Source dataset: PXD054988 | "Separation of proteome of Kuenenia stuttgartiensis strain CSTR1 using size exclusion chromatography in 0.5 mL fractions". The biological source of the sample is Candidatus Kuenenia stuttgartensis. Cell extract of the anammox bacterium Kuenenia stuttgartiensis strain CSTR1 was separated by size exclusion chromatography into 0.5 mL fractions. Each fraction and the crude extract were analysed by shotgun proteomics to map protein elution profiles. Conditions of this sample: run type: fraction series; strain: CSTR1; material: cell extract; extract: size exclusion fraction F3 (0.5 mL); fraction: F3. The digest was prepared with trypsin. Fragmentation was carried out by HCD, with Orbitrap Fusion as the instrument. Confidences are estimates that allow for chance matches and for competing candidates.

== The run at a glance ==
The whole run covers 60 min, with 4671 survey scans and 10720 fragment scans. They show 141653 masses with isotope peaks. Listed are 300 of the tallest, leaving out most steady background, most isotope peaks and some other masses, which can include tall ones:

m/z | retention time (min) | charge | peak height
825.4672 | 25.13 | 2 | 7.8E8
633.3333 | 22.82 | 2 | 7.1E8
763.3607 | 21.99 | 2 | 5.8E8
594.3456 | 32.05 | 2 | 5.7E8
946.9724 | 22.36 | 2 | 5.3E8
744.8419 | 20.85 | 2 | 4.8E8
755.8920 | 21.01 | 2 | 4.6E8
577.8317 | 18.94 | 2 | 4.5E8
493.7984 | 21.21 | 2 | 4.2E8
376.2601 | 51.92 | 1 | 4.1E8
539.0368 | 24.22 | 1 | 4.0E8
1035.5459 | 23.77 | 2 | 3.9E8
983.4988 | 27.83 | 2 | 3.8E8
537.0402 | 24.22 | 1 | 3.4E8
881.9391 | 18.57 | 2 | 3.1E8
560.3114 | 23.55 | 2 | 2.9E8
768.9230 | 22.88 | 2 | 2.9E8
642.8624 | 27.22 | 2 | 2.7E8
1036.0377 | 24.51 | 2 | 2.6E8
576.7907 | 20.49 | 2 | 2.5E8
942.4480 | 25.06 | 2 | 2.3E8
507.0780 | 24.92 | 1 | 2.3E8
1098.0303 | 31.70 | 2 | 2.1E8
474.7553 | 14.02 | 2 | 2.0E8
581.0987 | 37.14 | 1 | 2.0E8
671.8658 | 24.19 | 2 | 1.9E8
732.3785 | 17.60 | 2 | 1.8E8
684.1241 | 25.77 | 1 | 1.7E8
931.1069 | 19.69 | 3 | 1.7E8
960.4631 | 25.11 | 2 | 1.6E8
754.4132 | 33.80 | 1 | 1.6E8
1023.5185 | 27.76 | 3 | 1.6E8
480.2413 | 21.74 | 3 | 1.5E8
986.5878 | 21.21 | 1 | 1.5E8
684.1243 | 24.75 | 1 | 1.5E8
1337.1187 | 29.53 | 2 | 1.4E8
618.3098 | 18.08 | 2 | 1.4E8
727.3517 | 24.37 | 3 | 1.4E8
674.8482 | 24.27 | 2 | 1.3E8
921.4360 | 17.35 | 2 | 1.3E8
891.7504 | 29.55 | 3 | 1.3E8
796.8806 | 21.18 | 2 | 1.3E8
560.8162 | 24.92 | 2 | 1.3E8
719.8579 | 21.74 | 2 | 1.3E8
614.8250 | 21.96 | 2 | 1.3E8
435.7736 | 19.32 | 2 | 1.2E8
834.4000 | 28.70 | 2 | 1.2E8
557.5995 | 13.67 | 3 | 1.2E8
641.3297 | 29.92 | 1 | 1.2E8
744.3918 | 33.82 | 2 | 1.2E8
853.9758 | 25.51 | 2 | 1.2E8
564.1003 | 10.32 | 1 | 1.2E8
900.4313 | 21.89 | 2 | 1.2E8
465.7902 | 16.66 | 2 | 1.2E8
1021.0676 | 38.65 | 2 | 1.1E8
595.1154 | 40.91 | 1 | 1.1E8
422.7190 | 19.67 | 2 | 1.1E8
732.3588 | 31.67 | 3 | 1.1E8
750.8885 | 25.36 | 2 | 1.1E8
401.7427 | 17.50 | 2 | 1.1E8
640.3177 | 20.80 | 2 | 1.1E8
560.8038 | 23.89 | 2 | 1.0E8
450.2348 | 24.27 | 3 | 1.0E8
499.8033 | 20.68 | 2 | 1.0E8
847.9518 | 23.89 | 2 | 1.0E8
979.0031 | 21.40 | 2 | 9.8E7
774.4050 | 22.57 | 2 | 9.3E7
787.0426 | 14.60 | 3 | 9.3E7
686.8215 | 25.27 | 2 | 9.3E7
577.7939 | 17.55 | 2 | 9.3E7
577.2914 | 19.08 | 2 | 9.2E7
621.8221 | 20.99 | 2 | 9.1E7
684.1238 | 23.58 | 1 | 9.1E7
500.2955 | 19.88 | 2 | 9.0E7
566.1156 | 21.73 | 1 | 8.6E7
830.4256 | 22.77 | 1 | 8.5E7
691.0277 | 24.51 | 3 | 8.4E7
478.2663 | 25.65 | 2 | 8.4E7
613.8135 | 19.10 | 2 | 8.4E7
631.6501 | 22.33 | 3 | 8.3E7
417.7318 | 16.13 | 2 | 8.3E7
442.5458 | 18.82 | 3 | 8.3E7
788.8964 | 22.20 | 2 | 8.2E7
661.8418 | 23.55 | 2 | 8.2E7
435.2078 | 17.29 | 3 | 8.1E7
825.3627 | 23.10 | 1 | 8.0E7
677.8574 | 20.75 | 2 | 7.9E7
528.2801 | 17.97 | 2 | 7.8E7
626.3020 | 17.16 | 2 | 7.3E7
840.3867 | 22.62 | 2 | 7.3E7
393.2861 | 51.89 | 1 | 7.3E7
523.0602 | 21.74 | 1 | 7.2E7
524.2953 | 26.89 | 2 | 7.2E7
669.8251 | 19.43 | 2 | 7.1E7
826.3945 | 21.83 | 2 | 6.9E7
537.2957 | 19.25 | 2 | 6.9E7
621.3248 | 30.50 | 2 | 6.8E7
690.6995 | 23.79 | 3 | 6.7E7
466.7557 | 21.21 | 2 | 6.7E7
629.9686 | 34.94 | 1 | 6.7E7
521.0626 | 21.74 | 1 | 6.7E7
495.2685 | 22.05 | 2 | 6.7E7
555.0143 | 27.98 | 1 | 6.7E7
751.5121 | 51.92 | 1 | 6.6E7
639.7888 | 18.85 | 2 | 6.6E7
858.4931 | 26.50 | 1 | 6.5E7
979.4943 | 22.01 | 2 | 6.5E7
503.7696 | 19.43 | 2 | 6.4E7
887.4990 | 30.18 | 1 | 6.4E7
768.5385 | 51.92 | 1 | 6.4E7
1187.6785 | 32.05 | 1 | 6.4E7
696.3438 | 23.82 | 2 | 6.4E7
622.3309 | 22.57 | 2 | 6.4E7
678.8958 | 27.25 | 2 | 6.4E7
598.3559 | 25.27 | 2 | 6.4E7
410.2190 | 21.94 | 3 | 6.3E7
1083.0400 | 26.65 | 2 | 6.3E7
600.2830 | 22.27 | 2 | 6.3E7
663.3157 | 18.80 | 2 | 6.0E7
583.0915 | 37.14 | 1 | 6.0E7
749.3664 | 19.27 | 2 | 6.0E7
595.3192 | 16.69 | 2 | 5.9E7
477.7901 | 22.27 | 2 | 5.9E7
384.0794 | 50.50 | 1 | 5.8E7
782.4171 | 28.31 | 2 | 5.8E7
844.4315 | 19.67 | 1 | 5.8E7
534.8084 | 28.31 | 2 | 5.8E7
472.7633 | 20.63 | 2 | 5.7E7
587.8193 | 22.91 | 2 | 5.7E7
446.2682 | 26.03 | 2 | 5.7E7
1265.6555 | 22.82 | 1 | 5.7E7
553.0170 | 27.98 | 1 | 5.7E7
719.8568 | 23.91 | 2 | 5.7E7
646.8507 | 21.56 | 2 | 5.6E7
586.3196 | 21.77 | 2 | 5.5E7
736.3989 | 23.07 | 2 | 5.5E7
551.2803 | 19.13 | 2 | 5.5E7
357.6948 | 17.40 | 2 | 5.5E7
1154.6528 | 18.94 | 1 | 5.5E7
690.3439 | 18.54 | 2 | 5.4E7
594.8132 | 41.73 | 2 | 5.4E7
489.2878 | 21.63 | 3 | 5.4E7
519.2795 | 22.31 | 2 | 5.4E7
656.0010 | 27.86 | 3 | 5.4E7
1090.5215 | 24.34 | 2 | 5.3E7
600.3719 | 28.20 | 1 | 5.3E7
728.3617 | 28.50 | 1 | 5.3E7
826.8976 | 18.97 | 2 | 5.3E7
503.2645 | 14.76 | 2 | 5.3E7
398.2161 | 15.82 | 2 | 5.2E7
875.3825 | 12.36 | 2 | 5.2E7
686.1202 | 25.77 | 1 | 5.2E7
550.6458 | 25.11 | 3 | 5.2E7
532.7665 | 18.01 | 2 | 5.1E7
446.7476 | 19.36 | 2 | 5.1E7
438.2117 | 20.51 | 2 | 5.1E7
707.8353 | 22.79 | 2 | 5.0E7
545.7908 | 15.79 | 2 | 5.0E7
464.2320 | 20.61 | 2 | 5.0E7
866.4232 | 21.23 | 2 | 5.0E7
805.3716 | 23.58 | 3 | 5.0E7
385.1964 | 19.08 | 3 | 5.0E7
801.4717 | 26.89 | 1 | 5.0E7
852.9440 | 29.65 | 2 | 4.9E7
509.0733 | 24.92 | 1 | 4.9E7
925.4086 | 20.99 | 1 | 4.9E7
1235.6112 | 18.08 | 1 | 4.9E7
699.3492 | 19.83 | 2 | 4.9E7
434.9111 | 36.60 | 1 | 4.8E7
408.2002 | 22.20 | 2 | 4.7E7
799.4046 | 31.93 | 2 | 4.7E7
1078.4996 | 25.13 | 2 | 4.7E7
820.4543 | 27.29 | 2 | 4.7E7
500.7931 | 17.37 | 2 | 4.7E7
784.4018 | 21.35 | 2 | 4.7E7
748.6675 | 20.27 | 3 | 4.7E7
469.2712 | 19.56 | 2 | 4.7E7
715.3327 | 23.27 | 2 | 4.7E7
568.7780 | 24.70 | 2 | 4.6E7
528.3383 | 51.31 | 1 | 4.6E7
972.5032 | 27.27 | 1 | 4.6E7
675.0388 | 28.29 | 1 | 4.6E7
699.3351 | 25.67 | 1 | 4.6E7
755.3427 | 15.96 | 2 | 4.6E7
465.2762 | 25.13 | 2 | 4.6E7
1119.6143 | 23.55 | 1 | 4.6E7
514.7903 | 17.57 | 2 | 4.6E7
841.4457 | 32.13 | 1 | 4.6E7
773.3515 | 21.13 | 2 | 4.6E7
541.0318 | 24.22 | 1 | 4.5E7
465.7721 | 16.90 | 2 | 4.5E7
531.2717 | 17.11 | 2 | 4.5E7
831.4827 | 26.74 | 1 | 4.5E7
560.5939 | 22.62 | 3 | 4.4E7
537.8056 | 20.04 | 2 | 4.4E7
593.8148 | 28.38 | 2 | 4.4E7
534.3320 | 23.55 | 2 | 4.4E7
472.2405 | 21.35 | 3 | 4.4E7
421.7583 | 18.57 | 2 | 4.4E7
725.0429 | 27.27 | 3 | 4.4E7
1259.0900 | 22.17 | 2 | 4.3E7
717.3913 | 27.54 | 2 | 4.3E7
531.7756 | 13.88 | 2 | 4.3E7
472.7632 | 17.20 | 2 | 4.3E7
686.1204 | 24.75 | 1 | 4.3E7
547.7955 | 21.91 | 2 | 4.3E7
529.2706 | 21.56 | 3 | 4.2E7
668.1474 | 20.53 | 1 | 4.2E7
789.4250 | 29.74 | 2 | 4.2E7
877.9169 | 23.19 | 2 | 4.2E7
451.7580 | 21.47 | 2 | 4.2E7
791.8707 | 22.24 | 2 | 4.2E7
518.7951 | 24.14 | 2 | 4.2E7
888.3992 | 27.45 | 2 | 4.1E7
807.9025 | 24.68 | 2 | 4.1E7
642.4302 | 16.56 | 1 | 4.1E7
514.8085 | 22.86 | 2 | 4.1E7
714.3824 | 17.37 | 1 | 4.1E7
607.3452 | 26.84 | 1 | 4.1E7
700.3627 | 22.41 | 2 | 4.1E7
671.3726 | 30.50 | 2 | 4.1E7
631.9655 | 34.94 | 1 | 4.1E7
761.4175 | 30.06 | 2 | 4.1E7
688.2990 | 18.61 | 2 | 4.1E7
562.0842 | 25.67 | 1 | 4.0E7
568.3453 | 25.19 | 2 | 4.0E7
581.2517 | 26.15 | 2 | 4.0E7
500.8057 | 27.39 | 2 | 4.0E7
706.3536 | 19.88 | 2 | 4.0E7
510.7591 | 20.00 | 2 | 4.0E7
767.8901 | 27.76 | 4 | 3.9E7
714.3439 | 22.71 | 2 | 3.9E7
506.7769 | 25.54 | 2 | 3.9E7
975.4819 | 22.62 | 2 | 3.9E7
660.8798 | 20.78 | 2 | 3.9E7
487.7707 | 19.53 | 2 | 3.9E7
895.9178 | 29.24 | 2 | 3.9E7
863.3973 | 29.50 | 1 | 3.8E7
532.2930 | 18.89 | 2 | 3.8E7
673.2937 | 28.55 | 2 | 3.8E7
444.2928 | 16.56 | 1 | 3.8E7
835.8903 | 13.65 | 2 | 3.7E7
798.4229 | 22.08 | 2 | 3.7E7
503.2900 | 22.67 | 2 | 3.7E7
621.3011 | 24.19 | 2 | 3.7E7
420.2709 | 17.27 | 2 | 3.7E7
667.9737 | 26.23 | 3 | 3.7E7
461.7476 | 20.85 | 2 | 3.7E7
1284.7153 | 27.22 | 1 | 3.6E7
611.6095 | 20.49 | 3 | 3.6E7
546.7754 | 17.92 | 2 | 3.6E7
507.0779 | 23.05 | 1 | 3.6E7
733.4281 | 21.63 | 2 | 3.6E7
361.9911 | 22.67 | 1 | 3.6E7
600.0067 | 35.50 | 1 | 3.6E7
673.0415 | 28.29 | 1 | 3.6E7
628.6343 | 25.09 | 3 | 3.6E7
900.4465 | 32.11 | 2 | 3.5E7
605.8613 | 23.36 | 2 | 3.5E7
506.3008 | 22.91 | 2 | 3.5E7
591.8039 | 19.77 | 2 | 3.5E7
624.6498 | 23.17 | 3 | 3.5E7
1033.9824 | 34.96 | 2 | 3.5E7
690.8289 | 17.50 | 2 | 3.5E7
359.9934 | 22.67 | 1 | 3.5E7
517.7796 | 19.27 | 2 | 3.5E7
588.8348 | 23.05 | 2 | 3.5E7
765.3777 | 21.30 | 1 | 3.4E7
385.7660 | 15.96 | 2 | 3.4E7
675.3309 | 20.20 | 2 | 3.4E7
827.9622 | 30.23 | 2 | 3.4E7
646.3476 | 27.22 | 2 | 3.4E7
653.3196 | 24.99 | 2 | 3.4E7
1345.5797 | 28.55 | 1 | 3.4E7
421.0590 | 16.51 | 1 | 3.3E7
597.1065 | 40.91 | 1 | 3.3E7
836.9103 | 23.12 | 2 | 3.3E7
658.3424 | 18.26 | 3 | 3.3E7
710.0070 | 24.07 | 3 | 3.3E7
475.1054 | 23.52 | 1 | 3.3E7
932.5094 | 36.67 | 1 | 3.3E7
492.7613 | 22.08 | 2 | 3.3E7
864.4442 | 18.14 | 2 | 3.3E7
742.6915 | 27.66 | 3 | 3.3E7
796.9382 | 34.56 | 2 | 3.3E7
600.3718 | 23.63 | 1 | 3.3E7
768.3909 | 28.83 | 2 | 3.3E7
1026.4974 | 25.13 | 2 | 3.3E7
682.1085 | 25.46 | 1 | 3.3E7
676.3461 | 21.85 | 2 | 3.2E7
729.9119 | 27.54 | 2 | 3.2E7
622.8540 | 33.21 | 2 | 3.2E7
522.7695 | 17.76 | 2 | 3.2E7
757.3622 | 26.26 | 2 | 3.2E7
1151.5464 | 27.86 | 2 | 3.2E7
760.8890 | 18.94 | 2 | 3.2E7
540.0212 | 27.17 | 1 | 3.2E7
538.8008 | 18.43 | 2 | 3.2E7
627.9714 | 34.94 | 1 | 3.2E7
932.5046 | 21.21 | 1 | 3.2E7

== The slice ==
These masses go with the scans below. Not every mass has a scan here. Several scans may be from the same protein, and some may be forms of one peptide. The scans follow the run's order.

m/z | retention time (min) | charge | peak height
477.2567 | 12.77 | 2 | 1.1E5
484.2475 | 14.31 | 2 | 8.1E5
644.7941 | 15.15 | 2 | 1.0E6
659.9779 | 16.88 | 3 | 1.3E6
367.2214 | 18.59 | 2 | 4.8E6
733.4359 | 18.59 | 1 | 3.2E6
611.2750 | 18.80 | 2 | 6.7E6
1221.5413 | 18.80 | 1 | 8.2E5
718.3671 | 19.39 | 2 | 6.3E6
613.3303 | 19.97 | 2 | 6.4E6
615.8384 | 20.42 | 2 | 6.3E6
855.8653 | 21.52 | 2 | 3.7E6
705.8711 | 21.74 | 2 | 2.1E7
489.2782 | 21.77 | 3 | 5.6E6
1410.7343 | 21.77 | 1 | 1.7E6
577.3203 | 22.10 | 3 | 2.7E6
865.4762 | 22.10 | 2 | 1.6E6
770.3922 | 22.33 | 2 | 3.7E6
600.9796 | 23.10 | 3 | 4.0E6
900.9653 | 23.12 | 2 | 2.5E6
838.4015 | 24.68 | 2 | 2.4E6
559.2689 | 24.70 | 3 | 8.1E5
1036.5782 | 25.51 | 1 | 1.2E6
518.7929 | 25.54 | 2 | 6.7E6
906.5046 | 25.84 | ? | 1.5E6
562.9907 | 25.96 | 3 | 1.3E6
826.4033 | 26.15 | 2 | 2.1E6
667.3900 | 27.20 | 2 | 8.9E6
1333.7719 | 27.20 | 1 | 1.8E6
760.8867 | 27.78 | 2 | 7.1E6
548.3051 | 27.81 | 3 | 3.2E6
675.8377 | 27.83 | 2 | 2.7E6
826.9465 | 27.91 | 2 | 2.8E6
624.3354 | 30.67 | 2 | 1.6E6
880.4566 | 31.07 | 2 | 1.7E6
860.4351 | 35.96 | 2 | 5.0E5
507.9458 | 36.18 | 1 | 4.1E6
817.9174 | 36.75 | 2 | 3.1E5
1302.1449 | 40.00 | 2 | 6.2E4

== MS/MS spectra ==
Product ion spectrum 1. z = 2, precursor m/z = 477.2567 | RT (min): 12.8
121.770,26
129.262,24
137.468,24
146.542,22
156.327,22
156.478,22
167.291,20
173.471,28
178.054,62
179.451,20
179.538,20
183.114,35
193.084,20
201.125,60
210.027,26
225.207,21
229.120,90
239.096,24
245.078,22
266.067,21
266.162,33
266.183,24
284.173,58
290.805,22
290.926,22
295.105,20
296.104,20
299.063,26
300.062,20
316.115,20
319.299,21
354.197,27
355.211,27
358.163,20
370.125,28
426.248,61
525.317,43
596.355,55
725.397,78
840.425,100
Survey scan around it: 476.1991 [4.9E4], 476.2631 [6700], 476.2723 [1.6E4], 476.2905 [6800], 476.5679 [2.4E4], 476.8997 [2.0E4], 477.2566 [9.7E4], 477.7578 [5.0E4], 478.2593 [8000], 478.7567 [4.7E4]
Fragment annotation: 284.173 -> y2+ +HK | 355.211 -> y3+ +A | 426.248 -> y4+ +A | 525.317 -> y5+ +V | 596.355 -> y6+ +A | 725.397 -> y7+ +E | 840.425 -> y8+ +D | 229.120 -> b2+ +LD | 358.163 -> b3+ +E | 266.162 -> y2-H2O+ | 354.197 -> y7-H2O++ | 201.125 -> a2+ | 245.078 -> int. DE | 316.115 -> int. DEA
Putative IDs:
1) LDEAVAAHK - high, 99%

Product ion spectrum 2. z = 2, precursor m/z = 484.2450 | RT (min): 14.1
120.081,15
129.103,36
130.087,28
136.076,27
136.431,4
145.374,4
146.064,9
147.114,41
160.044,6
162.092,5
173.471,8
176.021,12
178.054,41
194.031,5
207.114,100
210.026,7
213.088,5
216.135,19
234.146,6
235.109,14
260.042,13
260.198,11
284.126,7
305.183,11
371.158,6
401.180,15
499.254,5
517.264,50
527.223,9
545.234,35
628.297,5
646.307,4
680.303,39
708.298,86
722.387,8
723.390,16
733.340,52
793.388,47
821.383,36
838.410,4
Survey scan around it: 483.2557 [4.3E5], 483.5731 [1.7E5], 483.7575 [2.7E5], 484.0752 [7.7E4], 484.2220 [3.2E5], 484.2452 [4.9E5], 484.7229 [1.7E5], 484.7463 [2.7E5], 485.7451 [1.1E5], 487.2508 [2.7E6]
Fragment annotation: 147.114 -> y1+ +K | 260.198 -> y2+ +L | 401.180 -> b3+ +RED | 545.234 -> b5+ +GS | 708.298 -> b6+ +Y | 821.383 -> b7+ +L | 129.103 -> y1-H2O+ | 130.087 -> y1-NH3+ | 527.223 -> b5-H2O+ | 680.303 -> a6+ | 793.388 -> a7+ | 136.076 -> imm(Y)
Putative IDs:
1) REDGSYLK - high, 98%

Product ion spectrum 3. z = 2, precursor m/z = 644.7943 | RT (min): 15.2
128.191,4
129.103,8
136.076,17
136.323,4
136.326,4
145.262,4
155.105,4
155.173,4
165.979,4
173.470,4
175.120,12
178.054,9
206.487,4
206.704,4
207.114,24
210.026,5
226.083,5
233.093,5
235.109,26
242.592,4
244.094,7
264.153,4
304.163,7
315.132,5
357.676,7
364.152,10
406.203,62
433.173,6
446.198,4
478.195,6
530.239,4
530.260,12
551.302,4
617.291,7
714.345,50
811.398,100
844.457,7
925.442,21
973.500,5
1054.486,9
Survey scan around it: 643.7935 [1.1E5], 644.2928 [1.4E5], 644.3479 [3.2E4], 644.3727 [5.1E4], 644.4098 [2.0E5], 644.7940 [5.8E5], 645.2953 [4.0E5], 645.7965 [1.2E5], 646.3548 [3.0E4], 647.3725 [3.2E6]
Fragment annotation: 175.120 -> y1+ +R | 304.163 -> y2+ +E | 530.260 -> y4+ +PE | 617.291 -> y5+ +S | 714.345 -> y6+ +P | 357.676 -> y6++ | 811.398 -> y7+ +P | 406.203 -> y7++ | 925.442 -> y8+ +N | 1054.486 -> y9+ +E | 235.109 -> b2+ +YA | 364.152 -> b3+ +E | 478.195 -> b4+ +N | 207.114 -> a2+ | 226.083 -> int. EN-H2O | 244.094 -> int. EN | 315.132 -> int. AEN | 136.076 -> imm(Y)
Putative IDs:
1) YAENPPSPEER - high, 99%

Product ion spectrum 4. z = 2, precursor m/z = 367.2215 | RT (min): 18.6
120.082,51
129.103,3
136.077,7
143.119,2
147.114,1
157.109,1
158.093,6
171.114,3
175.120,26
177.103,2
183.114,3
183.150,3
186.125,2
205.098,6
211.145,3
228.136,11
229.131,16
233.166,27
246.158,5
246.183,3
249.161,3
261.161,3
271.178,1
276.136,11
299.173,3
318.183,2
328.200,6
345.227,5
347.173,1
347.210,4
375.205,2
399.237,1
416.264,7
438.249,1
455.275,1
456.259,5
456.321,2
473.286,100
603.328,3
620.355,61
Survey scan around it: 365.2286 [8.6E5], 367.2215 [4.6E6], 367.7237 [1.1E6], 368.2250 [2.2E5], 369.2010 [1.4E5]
Fragment annotation: 175.120 -> y1+ +R | 246.158 -> y2+ +A | 345.227 -> y3+ +V | 416.264 -> y4+ +A | 473.286 -> y5+ +G | 620.355 -> y6+ +F | 261.161 -> b2+ +IF | 318.183 -> b3+ +G | 157.109 -> y1-H2O+ | 158.093 -> y1-NH3+ | 229.131 -> y2-NH3+ | 328.200 -> y3-NH3+ | 399.237 -> y4-NH3+ | 456.259 -> y5-NH3+ | 603.328 -> y6-NH3+ | 233.166 -> a2+ | 143.119 -> int. AV-CO | 171.114 -> int. AV | 177.103 -> int. FG-CO | 205.098 -> int. FG | 228.136 -> int. GAV | 276.136 -> int. FGA | 299.173 -> int. GAVA | 375.205 -> int. FGAV | 120.082 -> imm(F)
Putative IDs:
1) IFGAVAR - high, 99%

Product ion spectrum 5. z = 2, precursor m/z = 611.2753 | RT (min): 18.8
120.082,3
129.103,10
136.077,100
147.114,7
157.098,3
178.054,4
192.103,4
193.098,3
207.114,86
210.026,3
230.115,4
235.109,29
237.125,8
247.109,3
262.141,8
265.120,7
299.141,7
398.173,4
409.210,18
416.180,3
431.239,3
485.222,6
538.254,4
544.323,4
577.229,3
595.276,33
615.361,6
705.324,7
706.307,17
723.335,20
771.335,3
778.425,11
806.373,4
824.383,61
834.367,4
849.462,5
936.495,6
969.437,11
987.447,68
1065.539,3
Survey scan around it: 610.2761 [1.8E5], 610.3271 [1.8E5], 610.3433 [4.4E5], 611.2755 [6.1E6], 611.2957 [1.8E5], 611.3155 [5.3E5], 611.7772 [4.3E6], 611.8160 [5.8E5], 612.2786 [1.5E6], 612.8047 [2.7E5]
Fragment annotation: 147.114 -> y1+ +K | 262.141 -> y2+ +D | 409.210 -> y3+ +F | 538.254 -> y4+ +E | 595.276 -> y5+ +G | 723.335 -> y6+ +Q | 824.383 -> y7+ +T | 987.447 -> y8+ +Y | 235.109 -> b2+ +AY | 398.173 -> b3+ +Y | 129.103 -> y1-H2O+ | 705.324 -> y6-H2O+ | 706.307 -> y6-NH3+ | 806.373 -> y7-H2O+ | 969.437 -> y8-H2O+ | 485.222 -> y8-H2O++ | 207.114 -> a2+ | 230.115 -> int. TQ | 237.125 -> int. YT-CO | 247.109 -> int. YT-H2O | 265.120 -> int. YT | 416.180 -> int. TQGE | 120.082 -> imm(F) | 136.077 -> imm(Y)
Putative IDs:
1) AYYTQGEFDK - high, 99%

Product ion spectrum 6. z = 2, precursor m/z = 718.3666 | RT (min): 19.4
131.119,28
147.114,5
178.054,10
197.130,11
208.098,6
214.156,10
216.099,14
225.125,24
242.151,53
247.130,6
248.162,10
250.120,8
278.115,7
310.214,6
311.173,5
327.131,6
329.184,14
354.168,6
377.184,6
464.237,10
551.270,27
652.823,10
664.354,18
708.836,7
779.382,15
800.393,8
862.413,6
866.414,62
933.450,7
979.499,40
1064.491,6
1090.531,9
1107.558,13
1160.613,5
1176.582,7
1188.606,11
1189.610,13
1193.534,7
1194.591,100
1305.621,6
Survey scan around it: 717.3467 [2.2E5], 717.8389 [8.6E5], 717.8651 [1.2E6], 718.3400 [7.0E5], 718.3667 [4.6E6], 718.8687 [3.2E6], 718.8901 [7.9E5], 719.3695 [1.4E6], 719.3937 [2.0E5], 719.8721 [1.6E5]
Fragment annotation: 147.114 -> y1+ +K | 248.162 -> y2+ +T | 464.237 -> y4+ +SE | 551.270 -> y5+ +S | 664.354 -> y6+ +I | 779.382 -> y7+ +D | 866.414 -> y8+ +S | 979.499 -> y9+ +L | 1107.558 -> y10+ +Q | 1194.591 -> y11+ +S | 242.151 -> b2+ +LQ | 329.184 -> b3+ +S | 1090.531 -> y10-NH3+ | 1176.582 -> y11-H2O+ | 1305.621 -> y12-NH3+ | 652.823 -> y12-H2O++ | 225.125 -> b2-NH3+ | 311.173 -> b3-H2O+ | 214.156 -> a2+ | 216.099 -> int. QS
Putative IDs:
1) LQSQLSDISSETK - high, 99%

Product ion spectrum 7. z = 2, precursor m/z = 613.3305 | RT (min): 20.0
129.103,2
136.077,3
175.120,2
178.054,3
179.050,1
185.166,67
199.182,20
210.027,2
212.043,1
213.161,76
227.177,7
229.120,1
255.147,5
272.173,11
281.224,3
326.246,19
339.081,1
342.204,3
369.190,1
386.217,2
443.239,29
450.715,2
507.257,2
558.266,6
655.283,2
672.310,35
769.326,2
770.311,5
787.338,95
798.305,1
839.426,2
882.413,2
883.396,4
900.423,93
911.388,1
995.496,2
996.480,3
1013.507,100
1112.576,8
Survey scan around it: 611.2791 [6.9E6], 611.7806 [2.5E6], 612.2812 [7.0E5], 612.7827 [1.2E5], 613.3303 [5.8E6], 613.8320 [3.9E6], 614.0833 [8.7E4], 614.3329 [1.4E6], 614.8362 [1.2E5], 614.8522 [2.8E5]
Fragment annotation: 175.120 -> y1+ +R | 272.173 -> y2+ +P | 386.217 -> y3+ +N | 443.239 -> y4+ +G | 558.266 -> y5+ +D | 672.310 -> y6+ +N | 787.338 -> y7+ +D | 900.423 -> y8+ +I | 450.715 -> y8++ | 1013.507 -> y9+ +I | 507.257 -> y9++ | 1112.576 -> y10+ +V | 213.161 -> b2+ +IV | 326.246 -> b3+ +I | 255.147 -> y2-NH3+ | 369.190 -> y3-NH3+ | 655.283 -> y6-NH3+ | 769.326 -> y7-H2O+ | 770.311 -> y7-NH3+ | 882.413 -> y8-H2O+ | 883.396 -> y8-NH3+ | 995.496 -> y9-H2O+ | 996.480 -> y9-NH3+ | 185.166 -> a2+ | 199.182 -> int. II-CO | 227.177 -> int. II | 229.120 -> int. ID | 342.204 -> int. IID
Putative IDs:
1) IVIIDNDGNPR - high, 99%

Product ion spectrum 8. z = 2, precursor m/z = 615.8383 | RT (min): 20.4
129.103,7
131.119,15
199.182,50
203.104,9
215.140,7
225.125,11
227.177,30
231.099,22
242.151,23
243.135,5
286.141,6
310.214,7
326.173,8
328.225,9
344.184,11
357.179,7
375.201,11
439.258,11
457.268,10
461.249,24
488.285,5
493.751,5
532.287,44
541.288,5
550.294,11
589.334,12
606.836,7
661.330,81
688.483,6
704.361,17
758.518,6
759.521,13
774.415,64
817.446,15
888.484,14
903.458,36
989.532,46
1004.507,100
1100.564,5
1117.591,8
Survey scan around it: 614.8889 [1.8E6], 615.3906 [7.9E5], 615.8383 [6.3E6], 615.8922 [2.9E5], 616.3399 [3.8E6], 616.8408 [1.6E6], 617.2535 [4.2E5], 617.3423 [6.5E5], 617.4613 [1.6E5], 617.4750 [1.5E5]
Fragment annotation: 375.201 -> y3+ +NNK | 488.285 -> y4+ +L | 589.334 -> y5+ +T | 704.361 -> y6+ +D | 817.446 -> y7+ +L | 888.484 -> y8+ +A | 989.532 -> y9+ +T | 1117.591 -> y10+ +Q | 242.151 -> b2+ +LQ | 129.103 -> y1-H2O+ | 1100.564 -> y10-NH3+ | 550.294 -> y10-H2O++ | 225.125 -> b2-NH3+ | 326.173 -> b3-NH3+ | 606.836 -> prec-H2O++
Putative IDs:
1) LQTALDTLNNK - high, 99%

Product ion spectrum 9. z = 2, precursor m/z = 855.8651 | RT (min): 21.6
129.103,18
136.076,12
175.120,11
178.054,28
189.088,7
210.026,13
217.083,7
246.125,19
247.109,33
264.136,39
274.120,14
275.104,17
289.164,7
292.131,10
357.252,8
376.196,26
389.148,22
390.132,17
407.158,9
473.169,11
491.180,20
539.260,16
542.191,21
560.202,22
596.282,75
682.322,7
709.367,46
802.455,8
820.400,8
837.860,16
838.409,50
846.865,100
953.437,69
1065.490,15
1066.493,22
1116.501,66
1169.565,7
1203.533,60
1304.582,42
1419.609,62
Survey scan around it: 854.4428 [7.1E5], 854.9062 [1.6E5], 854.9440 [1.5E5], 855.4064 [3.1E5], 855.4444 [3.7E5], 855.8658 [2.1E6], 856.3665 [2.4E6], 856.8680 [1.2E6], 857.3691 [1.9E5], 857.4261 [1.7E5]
Fragment annotation: 175.120 -> y1+ +R | 289.164 -> y2+ +N | 376.196 -> y3+ +S | 539.260 -> y4+ +Y | 596.282 -> y5+ +G | 709.367 -> y6+ +L | 838.409 -> y7+ +E | 953.437 -> y8+ +D | 1116.501 -> y9+ +Y | 1203.533 -> y10+ +S | 1304.582 -> y11+ +T | 1419.609 -> y12+ +D | 292.131 -> b2+ +QY | 407.158 -> b3+ +D | 820.400 -> y7-H2O+ | 274.120 -> b2-H2O+ | 275.104 -> b2-NH3+ | 389.148 -> b3-H2O+ | 390.132 -> b3-NH3+ | 491.180 -> b4-NH3+ | 264.136 -> a2+ | 846.865 -> prec-H2O++ | 189.088 -> int. TS | 217.083 -> int. DT | 136.076 -> imm(Y)
Putative IDs:
1) QYDTSYDELGYSNR - high, 99%

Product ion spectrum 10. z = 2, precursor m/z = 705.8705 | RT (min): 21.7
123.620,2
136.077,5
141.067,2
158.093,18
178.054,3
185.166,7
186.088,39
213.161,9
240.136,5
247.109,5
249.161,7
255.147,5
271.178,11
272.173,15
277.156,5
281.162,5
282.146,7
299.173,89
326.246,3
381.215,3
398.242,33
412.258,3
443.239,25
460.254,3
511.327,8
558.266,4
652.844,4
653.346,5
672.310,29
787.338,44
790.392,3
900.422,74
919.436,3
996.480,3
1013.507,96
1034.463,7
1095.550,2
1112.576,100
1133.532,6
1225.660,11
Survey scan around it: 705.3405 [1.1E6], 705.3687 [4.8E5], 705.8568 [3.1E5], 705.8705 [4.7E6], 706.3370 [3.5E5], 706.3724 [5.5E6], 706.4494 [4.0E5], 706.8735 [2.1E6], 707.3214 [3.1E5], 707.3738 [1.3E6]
Against scan 7, this peptide measures about 185.08 Da heavier. The peaks in common include scan 7's y2+, y4+, y5+, y6+, y7+, y8+, y9+ and y10+. Shifted by that mass: that scan's b2+ to 398.242 (b4+ here), b3+ to 511.327 (b5+ here).
Fragment annotation: 272.173 -> y2+ +PR | 443.239 -> y4+ +GN | 558.266 -> y5+ +D | 672.310 -> y6+ +N | 787.338 -> y7+ +D | 900.422 -> y8+ +I | 1013.507 -> y9+ +I | 1112.576 -> y10+ +V | 1225.660 -> y11+ +I | 186.088 -> b2+ +NA | 299.173 -> b3+ +I | 398.242 -> b4+ +V | 511.327 -> b5+ +I | 255.147 -> y2-NH3+ | 996.480 -> y9-NH3+ | 1095.550 -> y10-NH3+ | 281.162 -> b3-H2O+ | 282.146 -> b3-NH3+ | 381.215 -> b4-NH3+ | 158.093 -> a2+ | 271.178 -> a3+ | 185.166 -> int. IV-CO | 213.161 -> int. IV | 326.246 -> int. IVI
Putative IDs:
1) NAIVIIDNDGNPR - high, 99%

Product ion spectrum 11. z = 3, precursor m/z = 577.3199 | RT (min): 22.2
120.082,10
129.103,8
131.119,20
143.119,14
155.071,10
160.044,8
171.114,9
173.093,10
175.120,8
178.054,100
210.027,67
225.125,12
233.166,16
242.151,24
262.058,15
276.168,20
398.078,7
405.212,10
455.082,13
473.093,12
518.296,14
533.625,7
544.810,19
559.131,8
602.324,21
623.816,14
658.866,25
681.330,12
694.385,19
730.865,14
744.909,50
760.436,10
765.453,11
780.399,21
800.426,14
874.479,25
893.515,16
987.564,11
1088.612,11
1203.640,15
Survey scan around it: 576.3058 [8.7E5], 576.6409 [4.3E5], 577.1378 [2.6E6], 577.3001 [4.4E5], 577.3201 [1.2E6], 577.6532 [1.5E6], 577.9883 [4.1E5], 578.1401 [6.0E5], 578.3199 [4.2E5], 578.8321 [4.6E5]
Relative to scan 8, this peptide measures about 499.28 Da heavier. The peaks in common include scan 8's b2+. Moved by the same mass: that scan's y3+ to 874.479 (y7+ here), y4+ to 987.564 (y8+ here), y5+ to 1088.612 (y9+ here), y6+ to 1203.640 (y10+ here).
Fragment annotation: 175.120 -> y1+ +R | 276.168 -> y2+ +T | 405.212 -> y3+ +E | 518.296 -> y4+ +I | 760.436 -> y6+ +NK | 874.479 -> y7+ +N | 987.564 -> y8+ +L | 1088.612 -> y9+ +T | 544.810 -> y9++ | 1203.640 -> y10+ +D | 602.324 -> y10++ | 658.866 -> y11++ +L | 694.385 -> y12++ +A | 744.909 -> y13++ +T | 242.151 -> b2+ +LQ | 800.426 -> y14-NH3++ | 225.125 -> b2-NH3+ | 173.093 -> int. TA
Putative IDs:
1) LQTALDTLNNKIETR - high, 99%

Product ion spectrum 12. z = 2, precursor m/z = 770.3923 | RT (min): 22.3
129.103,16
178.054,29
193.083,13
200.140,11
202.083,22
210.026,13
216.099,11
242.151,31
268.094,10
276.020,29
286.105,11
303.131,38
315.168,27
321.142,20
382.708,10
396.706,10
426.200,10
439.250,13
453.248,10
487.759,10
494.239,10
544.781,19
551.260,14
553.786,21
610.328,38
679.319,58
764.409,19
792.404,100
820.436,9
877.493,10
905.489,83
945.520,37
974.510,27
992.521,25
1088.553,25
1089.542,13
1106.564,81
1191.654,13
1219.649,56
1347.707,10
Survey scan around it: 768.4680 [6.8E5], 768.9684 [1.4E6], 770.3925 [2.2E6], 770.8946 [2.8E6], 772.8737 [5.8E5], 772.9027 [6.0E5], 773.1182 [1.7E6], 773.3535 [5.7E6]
Fragment annotation: 193.083 -> y2+ +SS | 321.142 -> y3+ +Q | 242.151 -> b2+ +IQ | 494.239 -> b4+ +DH | 551.260 -> b5+ +G | 679.319 -> b6+ +Q | 792.404 -> b7+ +I | 396.706 -> b7++ | 905.489 -> b8+ +L | 453.248 -> b8++ | 992.521 -> b9+ +S | 1106.564 -> b10+ +N | 553.786 -> b10++ | 1219.649 -> b11+ +L | 610.328 -> b11++ | 1347.707 -> b12+ +Q | 303.131 -> y3-H2O+ | 974.510 -> b9-H2O+ | 487.759 -> b9-H2O++ | 1088.553 -> b10-H2O+ | 1089.542 -> b10-NH3+ | 544.781 -> b10-H2O++ | 764.409 -> a7+ | 877.493 -> a8+ | 1191.654 -> a11+ | 202.083 -> int. SN | 216.099 -> int. QS | 315.168 -> int. LSN
Putative IDs:
1) IQDHGQILSNLQSS - high, 99%

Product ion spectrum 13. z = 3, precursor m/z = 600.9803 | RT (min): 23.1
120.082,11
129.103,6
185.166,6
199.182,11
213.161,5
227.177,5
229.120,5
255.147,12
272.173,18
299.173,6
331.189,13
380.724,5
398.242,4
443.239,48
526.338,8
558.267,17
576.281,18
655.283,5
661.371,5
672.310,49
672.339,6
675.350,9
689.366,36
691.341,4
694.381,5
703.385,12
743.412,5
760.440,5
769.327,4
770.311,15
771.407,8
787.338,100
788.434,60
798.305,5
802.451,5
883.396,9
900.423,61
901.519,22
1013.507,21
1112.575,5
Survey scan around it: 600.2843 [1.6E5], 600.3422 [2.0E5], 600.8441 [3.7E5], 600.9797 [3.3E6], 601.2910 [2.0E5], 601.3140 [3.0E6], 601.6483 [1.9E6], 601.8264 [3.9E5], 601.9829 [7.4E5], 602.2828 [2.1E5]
Compared with scan 10, this peptide measures about 390.19 Da heavier. Recurring here: scan 10's y2+, y4+, y5+, y6+, y7+, y8+, y9+ and y10+. Shifted by that mass: scan 10's b2+ to 576.281 (b5+ here), b3+ to 689.366 (b6+ here), b4+ to 788.434 (b7+ here), b5+ to 901.519 (b8+ here).
Fragment annotation: 272.173 -> y2+ +PR | 443.239 -> y4+ +GN | 558.267 -> y5+ +D | 672.310 -> y6+ +N | 787.338 -> y7+ +D | 900.423 -> y8+ +I | 1013.507 -> y9+ +I | 1112.575 -> y10+ +V | 576.281 -> b5+ | 689.366 -> b6+ +I | 788.434 -> b7+ +V | 901.519 -> b8+ +I | 255.147 -> y2-NH3+ | 655.283 -> y6-NH3+ | 769.327 -> y7-H2O+ | 770.311 -> y7-NH3+ | 883.396 -> y8-NH3+ | 672.339 -> b6-NH3+ | 771.407 -> b7-NH3+ | 661.371 -> a6+ | 760.440 -> a7+ | 185.166 -> int. IV-CO | 199.182 -> int. II-CO | 213.161 -> int. IV | 227.177 -> int. II | 229.120 -> int. ID | 299.173 -> int. NAI | 398.242 -> int. NAIV | 120.082 -> imm(F)
Putative IDs:
1) FDKNAIVIIDNDGNPR - high, 99%

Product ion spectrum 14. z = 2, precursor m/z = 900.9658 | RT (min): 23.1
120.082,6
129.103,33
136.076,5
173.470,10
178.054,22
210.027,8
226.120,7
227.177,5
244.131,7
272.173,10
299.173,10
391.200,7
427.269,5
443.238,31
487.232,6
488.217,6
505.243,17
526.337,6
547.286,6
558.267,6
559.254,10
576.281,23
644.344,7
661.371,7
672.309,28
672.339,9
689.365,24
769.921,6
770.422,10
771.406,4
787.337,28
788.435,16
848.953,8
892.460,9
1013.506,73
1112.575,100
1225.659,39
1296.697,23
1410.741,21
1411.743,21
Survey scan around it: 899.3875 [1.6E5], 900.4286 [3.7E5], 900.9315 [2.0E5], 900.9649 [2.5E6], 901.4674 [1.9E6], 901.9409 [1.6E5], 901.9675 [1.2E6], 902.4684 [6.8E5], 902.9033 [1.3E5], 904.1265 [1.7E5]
The same neutral mass as scan 13, at another charge and at about the same time. The peaks in common include scan 13's b7+, y2+, y4+, y5+, y6+, y7+, y9+ and y10+.
Fragment annotation: 272.173 -> y2+ +PR | 443.238 -> y4+ +GN | 558.267 -> y5+ +D | 672.309 -> y6+ +N | 787.337 -> y7+ +D | 1013.506 -> y9+ +II | 1112.575 -> y10+ +V | 1225.659 -> y11+ +I | 1296.697 -> y12+ +A | 1410.741 -> y13+ +N | 769.921 -> y14++ +K | 391.200 -> b3+ +FDK | 505.243 -> b4+ +N | 576.281 -> b5+ +A | 689.365 -> b6+ +I | 788.435 -> b7+ +V | 487.232 -> b4-H2O+ | 488.217 -> b4-NH3+ | 559.254 -> b5-NH3+ | 672.339 -> b6-NH3+ | 770.422 -> b7-H2O+ | 771.406 -> b7-NH3+ | 661.371 -> a6+ | 892.460 -> prec-NH3++ | 227.177 -> int. II | 244.131 -> int. DK | 299.173 -> int. NAI | 427.269 -> int. KNAI | 120.082 -> imm(F) | 1411.743 -> y13+ isotope
Putative IDs:
1) FDKNAIVIIDNDGNPR - high, 99%

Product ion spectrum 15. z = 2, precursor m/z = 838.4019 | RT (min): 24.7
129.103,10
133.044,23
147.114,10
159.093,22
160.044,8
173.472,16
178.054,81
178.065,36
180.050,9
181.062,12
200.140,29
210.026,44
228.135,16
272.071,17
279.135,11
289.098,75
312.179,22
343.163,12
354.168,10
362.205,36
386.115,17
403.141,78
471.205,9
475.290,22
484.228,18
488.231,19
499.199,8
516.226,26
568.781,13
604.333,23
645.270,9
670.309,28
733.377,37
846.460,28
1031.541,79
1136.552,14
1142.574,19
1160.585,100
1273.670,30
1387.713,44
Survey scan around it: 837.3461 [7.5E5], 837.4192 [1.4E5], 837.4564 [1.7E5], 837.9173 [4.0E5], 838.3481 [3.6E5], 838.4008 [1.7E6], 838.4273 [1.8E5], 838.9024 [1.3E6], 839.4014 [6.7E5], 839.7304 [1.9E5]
Fragment annotation: 147.114 -> y1+ +K | 362.205 -> y3+ +SQ | 475.290 -> y4+ +L | 604.333 -> y5+ +E | 733.377 -> y6+ +E | 846.460 -> y7+ +I | 1031.541 -> y9+ +GQ | 1160.585 -> y10+ +E | 1273.670 -> y11+ +I | 1387.713 -> y12+ +N | 289.098 -> b2+ +C(cam)Q | 403.141 -> b3+ +N | 516.226 -> b4+ +I | 645.270 -> b5+ +E | 129.103 -> y1-H2O+ | 1142.574 -> y10-H2O+ | 272.071 -> b2-NH3+ | 386.115 -> b3-NH3+ | 499.199 -> b4-NH3+ | 133.044 -> a1+ | 488.231 -> a4+ | 200.140 -> int. NI-CO | 228.135 -> int. NI
Putative IDs:
1) C(cam)QNIEGQIEELSQK - high, 99%

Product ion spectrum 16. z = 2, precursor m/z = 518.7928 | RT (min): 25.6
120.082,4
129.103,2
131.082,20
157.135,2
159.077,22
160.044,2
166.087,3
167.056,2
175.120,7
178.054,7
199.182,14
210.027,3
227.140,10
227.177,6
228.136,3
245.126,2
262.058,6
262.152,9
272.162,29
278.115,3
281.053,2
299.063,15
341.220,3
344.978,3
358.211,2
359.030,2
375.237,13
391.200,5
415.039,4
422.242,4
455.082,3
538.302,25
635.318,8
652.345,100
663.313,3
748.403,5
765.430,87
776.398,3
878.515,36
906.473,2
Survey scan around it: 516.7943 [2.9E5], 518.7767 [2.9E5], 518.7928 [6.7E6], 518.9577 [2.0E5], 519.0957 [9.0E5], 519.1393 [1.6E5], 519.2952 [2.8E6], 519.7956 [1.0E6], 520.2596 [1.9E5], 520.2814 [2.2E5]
Fragment annotation: 175.120 -> y1+ +R | 262.152 -> y2+ +S | 375.237 -> y3+ +L | 538.302 -> y4+ +Y | 652.345 -> y5+ +N | 765.430 -> y6+ +L | 878.515 -> y7+ +L | 159.077 -> b2+ +SA | 272.162 -> b3+ +L | 245.126 -> y2-NH3+ | 358.211 -> y3-NH3+ | 635.318 -> y5-NH3+ | 748.403 -> y6-NH3+ | 131.082 -> a2+ | 199.182 -> int. LL-CO | 227.177 -> int. LL | 228.136 -> int. LN | 278.115 -> int. NY | 341.220 -> int. LLN | 391.200 -> int. LNY
Putative IDs:
1) SALLNYLSR - high, 99%

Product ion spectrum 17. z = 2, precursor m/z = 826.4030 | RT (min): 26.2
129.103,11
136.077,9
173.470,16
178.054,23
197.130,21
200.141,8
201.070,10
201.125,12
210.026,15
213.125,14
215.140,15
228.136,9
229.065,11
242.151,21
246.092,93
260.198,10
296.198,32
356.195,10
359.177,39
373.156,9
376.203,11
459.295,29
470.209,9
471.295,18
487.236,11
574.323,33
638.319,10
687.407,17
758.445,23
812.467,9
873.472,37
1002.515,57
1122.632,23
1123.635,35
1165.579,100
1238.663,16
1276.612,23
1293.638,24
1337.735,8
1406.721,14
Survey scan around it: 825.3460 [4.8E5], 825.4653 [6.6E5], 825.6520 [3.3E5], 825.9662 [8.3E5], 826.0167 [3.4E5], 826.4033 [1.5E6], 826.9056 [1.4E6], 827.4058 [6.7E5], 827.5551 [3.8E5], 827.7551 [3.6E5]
Fragment annotation: 260.198 -> y2+ +LK | 459.295 -> y4+ +AQ | 574.323 -> y5+ +D | 687.407 -> y6+ +I | 758.445 -> y7+ +A | 873.472 -> y8+ +D | 1002.515 -> y9+ +E | 1165.579 -> y10+ +Y | 1293.638 -> y11+ +Q | 1406.721 -> y12+ +L | 246.092 -> b2+ +MN | 359.177 -> b3+ +L | 487.236 -> b4+ +Q | 129.103 -> y1-H2O+ | 1276.612 -> y11-NH3+ | 638.319 -> y11-H2O++ | 229.065 -> b2-NH3+ | 470.209 -> b4-NH3+ | 200.141 -> int. NL-CO | 228.136 -> int. NL | 242.151 -> int. LQ | 356.195 -> int. NLQ | 136.077 -> imm(Y)
Putative IDs:
1) MNLQYEDAIDAQLK - high, 99%

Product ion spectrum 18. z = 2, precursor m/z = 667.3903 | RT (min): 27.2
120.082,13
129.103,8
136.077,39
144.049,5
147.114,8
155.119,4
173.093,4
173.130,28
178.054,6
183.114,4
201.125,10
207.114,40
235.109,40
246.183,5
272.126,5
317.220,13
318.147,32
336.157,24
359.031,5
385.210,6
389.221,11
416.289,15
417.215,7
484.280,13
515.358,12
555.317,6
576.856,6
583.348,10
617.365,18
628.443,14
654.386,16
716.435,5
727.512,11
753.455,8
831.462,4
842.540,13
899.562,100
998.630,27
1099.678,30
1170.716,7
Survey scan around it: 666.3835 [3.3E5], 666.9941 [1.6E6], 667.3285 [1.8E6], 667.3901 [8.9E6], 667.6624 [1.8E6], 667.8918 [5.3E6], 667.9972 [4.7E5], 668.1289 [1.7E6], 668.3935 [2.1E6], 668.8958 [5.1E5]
Fragment annotation: 147.114 -> y1+ +K | 246.183 -> y2+ +V | 317.220 -> y3+ +A | 416.289 -> y4+ +V | 515.358 -> y5+ +V | 628.443 -> y6+ +I | 727.512 -> y7+ +V | 842.540 -> y8+ +D | 899.562 -> y9+ +G | 998.630 -> y10+ +V | 1099.678 -> y11+ +T | 1170.716 -> y12+ +A | 235.109 -> b2+ +YA | 336.157 -> b3+ +T | 129.103 -> y1-H2O+ | 576.856 -> y12-H2O++ | 318.147 -> b3-H2O+ | 417.215 -> b4-H2O+ | 207.114 -> a2+ | 173.093 -> int. AT | 173.130 -> int. TV-CO | 183.114 -> int. TV-H2O | 201.125 -> int. TV | 272.126 -> int. VGD | 385.210 -> int. GDVI | 136.077 -> imm(Y)
Putative IDs:
1) YATVGDVIVVAVK - high, 99%

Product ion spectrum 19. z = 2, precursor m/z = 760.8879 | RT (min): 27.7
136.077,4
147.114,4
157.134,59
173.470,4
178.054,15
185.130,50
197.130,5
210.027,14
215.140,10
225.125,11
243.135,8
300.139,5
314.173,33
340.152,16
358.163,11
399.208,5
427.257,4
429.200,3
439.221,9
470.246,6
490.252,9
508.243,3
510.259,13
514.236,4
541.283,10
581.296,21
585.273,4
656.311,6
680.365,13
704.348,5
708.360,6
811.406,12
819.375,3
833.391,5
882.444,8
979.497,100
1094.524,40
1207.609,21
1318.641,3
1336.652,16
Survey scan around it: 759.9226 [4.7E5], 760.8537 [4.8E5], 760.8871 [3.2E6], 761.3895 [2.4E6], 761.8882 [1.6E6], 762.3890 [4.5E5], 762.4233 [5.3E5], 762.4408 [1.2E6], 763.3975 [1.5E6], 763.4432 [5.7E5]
Fragment annotation: 147.114 -> y1+ +K | 439.221 -> y3+ +YE | 510.259 -> y4+ +A | 581.296 -> y5+ +A | 680.365 -> y6+ +V | 811.406 -> y7+ +M | 882.444 -> y8+ +A | 979.497 -> y9+ +P | 490.252 -> y9++ | 1094.524 -> y10+ +D | 1207.609 -> y11+ +L | 1336.652 -> y12+ +E | 185.130 -> b2+ +AI | 314.173 -> b3+ +E | 427.257 -> b4+ +L | 1318.641 -> y12-H2O+ | 157.134 -> a2+ | 215.140 -> int. IE-CO | 225.125 -> int. IE-H2O | 243.135 -> int. IE | 300.139 -> int. PAM | 340.152 -> int. ELD-H2O | 358.163 -> int. ELD | 399.208 -> int. PAMV | 470.246 -> int. PAMVA | 541.283 -> int. PAMVAA | 136.077 -> imm(Y)
Putative IDs:
1) AIELDPAMVAAYEK - high, 99%

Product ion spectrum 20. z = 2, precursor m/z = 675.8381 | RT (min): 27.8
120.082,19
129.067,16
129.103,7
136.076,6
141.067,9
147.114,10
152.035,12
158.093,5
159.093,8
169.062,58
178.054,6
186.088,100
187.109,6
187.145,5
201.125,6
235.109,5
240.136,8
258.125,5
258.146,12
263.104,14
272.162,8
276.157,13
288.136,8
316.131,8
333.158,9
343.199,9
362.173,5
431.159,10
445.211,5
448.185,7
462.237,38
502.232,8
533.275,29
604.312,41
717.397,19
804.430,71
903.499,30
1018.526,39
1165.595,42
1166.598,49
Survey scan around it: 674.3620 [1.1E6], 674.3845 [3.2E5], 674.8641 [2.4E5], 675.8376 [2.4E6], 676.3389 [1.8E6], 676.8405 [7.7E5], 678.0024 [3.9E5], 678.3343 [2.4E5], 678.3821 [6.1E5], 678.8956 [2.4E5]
Fragment annotation: 147.114 -> y1+ +K | 276.157 -> y2+ +E | 462.237 -> y3+ +W | 533.275 -> y4+ +A | 604.312 -> y5+ +A | 717.397 -> y6+ +I | 804.430 -> y7+ +S | 903.499 -> y8+ +V | 1018.526 -> y9+ +D | 1165.595 -> y10+ +F | 186.088 -> b2+ +GQ | 333.158 -> b3+ +F | 448.185 -> b4+ +D | 129.103 -> y1-H2O+ | 258.146 -> y2-H2O+ | 445.211 -> y3-NH3+ | 169.062 -> b2-NH3+ | 316.131 -> b3-NH3+ | 431.159 -> b4-NH3+ | 158.093 -> a2+ | 187.109 -> int. VS | 201.125 -> int. SI | 235.109 -> int. FD-CO | 258.125 -> int. AW | 263.104 -> int. FD | 272.162 -> int. SIA | 343.199 -> int. SIAA | 362.173 -> int. FDV | 120.082 -> imm(F) | 159.093 -> imm(W) | 1166.598 -> y10+ isotope
Putative IDs:
1) GQFDVSIAAWEK - high, 99%

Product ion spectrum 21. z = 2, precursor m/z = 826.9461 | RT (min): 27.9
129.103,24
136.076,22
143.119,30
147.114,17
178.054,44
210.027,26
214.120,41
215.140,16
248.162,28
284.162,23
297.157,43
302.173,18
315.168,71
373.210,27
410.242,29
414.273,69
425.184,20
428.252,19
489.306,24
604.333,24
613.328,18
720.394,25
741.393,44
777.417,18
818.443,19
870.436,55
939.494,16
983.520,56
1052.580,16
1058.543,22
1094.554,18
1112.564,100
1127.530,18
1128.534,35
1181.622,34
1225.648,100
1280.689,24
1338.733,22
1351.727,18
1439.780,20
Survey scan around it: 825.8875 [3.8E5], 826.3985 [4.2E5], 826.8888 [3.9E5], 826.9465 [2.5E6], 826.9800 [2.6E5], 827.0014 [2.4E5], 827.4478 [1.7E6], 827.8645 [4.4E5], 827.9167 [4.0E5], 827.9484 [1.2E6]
Fragment annotation: 147.114 -> y1+ +K | 248.162 -> y2+ +T | 489.306 -> y4+ +LQ | 604.333 -> y5+ +D | 741.393 -> y6+ +H | 870.436 -> y7+ +E | 983.520 -> y8+ +I | 1112.564 -> y9+ +E | 1225.648 -> y10+ +L | 613.328 -> y10++ | 1338.733 -> y11+ +L | 1439.780 -> y12+ +T | 720.394 -> y12++ | 777.417 -> y13++ +N | 214.120 -> b2+ +VN | 315.168 -> b3+ +T | 428.252 -> b4+ +L | 129.103 -> y1-H2O+ | 1094.554 -> y9-H2O+ | 297.157 -> b3-H2O+ | 410.242 -> b4-H2O+ | 818.443 -> prec-NH3++ | 215.140 -> int. TL
Putative IDs:
1) VNTLLEIEHDLQTK - high, 99%

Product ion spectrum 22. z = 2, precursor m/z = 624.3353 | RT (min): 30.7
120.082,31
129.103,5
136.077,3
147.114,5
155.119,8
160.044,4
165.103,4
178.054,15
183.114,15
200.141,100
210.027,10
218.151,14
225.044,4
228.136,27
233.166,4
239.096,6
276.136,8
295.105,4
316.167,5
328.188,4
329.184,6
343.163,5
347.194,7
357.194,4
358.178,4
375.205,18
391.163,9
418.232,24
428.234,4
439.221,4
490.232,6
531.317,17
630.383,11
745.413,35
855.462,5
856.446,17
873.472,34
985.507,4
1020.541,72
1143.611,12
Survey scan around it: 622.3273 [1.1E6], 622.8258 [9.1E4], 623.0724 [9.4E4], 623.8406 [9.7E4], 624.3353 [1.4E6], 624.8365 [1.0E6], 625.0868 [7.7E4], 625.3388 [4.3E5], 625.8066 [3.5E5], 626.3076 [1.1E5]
Fragment annotation: 147.114 -> y1+ +K | 218.151 -> y2+ +A | 347.194 -> y3+ +E | 418.232 -> y4+ +A | 531.317 -> y5+ +I | 630.383 -> y6+ +V | 745.413 -> y7+ +D | 873.472 -> y8+ +Q | 1020.541 -> y9+ +F | 228.136 -> b2+ +NL | 375.205 -> b3+ +F | 129.103 -> y1-H2O+ | 329.184 -> y3-H2O+ | 855.462 -> y8-H2O+ | 856.446 -> y8-NH3+ | 428.234 -> y8-H2O++ | 357.194 -> b3-H2O+ | 358.178 -> b3-NH3+ | 200.141 -> a2+ | 276.136 -> int. FQ | 328.188 -> int. DVI | 343.163 -> int. QDV | 391.163 -> int. FQD | 490.232 -> int. FQDV | 120.082 -> imm(F)
Putative IDs:
1) NLFQDVIAEAK - high, 99%

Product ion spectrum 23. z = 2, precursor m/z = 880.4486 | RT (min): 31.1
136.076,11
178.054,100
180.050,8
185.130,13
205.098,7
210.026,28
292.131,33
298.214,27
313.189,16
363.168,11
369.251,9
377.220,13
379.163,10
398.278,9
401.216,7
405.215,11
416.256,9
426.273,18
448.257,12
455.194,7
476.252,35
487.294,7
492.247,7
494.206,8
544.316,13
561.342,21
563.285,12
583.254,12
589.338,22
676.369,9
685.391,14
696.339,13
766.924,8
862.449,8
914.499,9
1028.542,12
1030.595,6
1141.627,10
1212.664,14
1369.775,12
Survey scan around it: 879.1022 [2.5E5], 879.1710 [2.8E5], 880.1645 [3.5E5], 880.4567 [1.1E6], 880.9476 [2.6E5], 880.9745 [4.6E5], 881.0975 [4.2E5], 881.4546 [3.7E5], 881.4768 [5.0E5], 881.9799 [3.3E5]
Fragment annotation: 401.216 -> y3+ +PER | 914.499 -> y8+ | 1028.542 -> y9+ +N | 1141.627 -> y10+ +L | 1212.664 -> y11+ +A | 292.131 -> a3+
Putative IDs:
1) GDFDIALNGIEITPER - fairly high, 90%

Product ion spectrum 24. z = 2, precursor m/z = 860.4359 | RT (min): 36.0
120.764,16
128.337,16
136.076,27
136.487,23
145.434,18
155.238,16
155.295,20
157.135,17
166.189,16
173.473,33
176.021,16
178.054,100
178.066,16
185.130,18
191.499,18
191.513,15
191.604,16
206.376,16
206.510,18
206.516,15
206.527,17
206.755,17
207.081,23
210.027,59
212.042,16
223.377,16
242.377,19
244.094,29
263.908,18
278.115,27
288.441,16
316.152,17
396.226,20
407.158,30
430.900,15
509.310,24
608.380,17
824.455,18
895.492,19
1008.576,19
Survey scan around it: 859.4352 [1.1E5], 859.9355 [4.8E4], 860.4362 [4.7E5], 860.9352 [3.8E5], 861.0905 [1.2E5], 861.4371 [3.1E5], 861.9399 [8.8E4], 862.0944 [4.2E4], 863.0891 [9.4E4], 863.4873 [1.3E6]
Fragment annotation: 207.081 -> y2+ +MG | 185.130 -> b2+ +AL | 824.455 -> b8+ | 895.492 -> b9+ +A | 1008.576 -> b10+ +I | 157.135 -> a2+ | 136.076 -> imm(Y)
Putative IDs:
1) ALSLDPNLAIVYNEMG - medium, 80%

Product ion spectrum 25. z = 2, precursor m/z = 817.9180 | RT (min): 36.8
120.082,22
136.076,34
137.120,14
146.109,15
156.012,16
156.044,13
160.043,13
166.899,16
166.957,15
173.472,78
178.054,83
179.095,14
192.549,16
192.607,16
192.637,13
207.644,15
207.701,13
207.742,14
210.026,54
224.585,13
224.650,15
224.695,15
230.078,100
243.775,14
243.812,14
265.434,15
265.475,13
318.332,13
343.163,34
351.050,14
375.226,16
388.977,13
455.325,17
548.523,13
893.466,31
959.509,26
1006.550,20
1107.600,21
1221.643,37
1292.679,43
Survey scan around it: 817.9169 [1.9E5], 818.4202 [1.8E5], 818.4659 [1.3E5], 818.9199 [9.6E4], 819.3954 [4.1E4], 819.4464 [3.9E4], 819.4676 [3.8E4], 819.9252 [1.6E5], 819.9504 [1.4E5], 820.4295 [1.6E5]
Fragment annotation: 375.226 -> y3+ +VEK | 893.466 -> y7+ | 1006.550 -> y8+ +L | 1107.600 -> y9+ +T | 1221.643 -> y10+ +N | 1292.679 -> y11+ +A | 230.078 -> b2+ +DN | 343.163 -> b3+ +I | 120.082 -> imm(F)
Putative IDs:
1) DNIANTLFEELVEK - high, 99%

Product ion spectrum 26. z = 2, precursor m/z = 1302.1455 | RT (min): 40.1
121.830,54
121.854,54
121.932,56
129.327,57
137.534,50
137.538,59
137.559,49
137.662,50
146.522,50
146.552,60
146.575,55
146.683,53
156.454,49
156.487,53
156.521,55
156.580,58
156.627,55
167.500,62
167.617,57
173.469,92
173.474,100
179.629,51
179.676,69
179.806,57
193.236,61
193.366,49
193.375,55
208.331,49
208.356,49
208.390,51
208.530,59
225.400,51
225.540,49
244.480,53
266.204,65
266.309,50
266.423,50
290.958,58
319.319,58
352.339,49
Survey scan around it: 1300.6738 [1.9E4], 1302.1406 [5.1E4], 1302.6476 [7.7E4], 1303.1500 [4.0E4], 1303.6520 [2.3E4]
Fragment annotation: none
Putative IDs: no confident match

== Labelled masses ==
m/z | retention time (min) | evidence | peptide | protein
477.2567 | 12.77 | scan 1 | LDEAVAAHK | Uncharacterized protein (Q1PY34)
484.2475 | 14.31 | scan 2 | REDGSYLK | rplN
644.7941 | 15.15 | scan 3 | YAENPPSPEER | yecS
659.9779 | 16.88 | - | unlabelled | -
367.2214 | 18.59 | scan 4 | IFGAVAR | rplN
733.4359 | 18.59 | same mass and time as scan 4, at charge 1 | IFGAVAR | rplN
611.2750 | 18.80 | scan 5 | AYYTQGEFDK | Uncharacterized protein (Q1PY34)
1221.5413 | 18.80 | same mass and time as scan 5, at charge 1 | AYYTQGEFDK | Uncharacterized protein (Q1PY34)
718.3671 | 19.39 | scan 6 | LQSQLSDISSETK | Uncharacterized protein (Q1PWG1)
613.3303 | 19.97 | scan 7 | IVIIDNDGNPR | rplN
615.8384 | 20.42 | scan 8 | LQTALDTLNNK | Uncharacterized protein (Q1PWG1)
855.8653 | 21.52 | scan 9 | QYDTSYDELGYSNR | Uncharacterized protein (Q1PWG1)
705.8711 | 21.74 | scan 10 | NAIVIIDNDGNPR | rplN
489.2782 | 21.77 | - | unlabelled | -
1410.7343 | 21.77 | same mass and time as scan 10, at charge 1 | NAIVIIDNDGNPR | rplN
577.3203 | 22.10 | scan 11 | LQTALDTLNNKIETR | Uncharacterized protein (Q1PWG1)
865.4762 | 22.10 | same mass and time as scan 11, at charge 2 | LQTALDTLNNKIETR | Uncharacterized protein (Q1PWG1)
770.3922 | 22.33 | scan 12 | IQDHGQILSNLQSS | Uncharacterized protein (Q1PWG1)
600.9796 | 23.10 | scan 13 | FDKNAIVIIDNDGNPR | rplN
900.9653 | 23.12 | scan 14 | FDKNAIVIIDNDGNPR | rplN
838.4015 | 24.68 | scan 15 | C(cam)QNIEGQIEELSQK | Uncharacterized protein (Q1PWG1)
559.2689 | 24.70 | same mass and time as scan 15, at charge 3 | C(cam)QNIEGQIEELSQK | Uncharacterized protein (Q1PWG1)
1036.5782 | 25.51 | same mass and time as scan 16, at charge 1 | SALLNYLSR | rpsO
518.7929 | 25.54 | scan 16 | SALLNYLSR | rpsO
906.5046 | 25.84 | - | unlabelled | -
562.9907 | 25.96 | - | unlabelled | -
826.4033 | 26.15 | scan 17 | MNLQYEDAIDAQLK | Uncharacterized protein (Q1PY34)
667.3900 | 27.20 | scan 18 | YATVGDVIVVAVK | rplN
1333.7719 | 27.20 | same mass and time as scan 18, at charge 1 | YATVGDVIVVAVK | rplN
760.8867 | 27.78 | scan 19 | AIELDPAMVAAYEK | Uncharacterized protein (Q1PY34)
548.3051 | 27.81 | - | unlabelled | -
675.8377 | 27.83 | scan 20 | GQFDVSIAAWEK | Uncharacterized protein (Q1PY34)
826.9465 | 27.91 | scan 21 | VNTLLEIEHDLQTK | Uncharacterized protein (Q1PWG1)
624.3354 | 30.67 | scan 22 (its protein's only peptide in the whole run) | NLFQDVIAEAK | cpsJ (rests on one peptide)
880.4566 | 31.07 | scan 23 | GDFDIALNGIEITPER | yecS
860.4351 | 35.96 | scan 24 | ALSLDPNLAIVYNEMG (uncertain) | Uncharacterized protein (Q1PY34), if the peptide is right
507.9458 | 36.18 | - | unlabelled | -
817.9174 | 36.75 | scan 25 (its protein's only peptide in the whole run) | DNIANTLFEELVEK | lysS (rests on one peptide)
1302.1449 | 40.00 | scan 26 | unlabelled | -

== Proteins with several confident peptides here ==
- Scans 1, 5, 17, 19 and 20: 5 peptides of Uncharacterized protein (KsCSTR_02810, Q1PY34, Kuenenia stuttgartiensis). These scans cover residues 77-102, 106-115, 143-156 and 181-189 of its 244 residues. Scan 24 may belong here too.
- Scans 2, 4, 7, 10, 13, 14 and 18: 6 peptides of Large ribosomal subunit protein uL14 (rplN, Q1Q147, Kuenenia stuttgartiensis). These scans cover residues 32-44, 71-94 and 98-104 of its 122 residues.
- Scans 3 and 23: 2 peptides of Putative glutamine transport system permease protein GlnP (yecS, A0A2C9CKT1, Kuenenia stuttgartiensis). These scans cover residues 100-115 and 277-287 of its 501 residues.
- Scans 6, 8, 9, 11, 12, 15 and 21: 7 peptides of Uncharacterized protein (KsCSTR_45830, Q1PWG1, Kuenenia stuttgartiensis). These scans cover residues 46-73, 84-98, 120-133 and 137-163 of its 184 residues.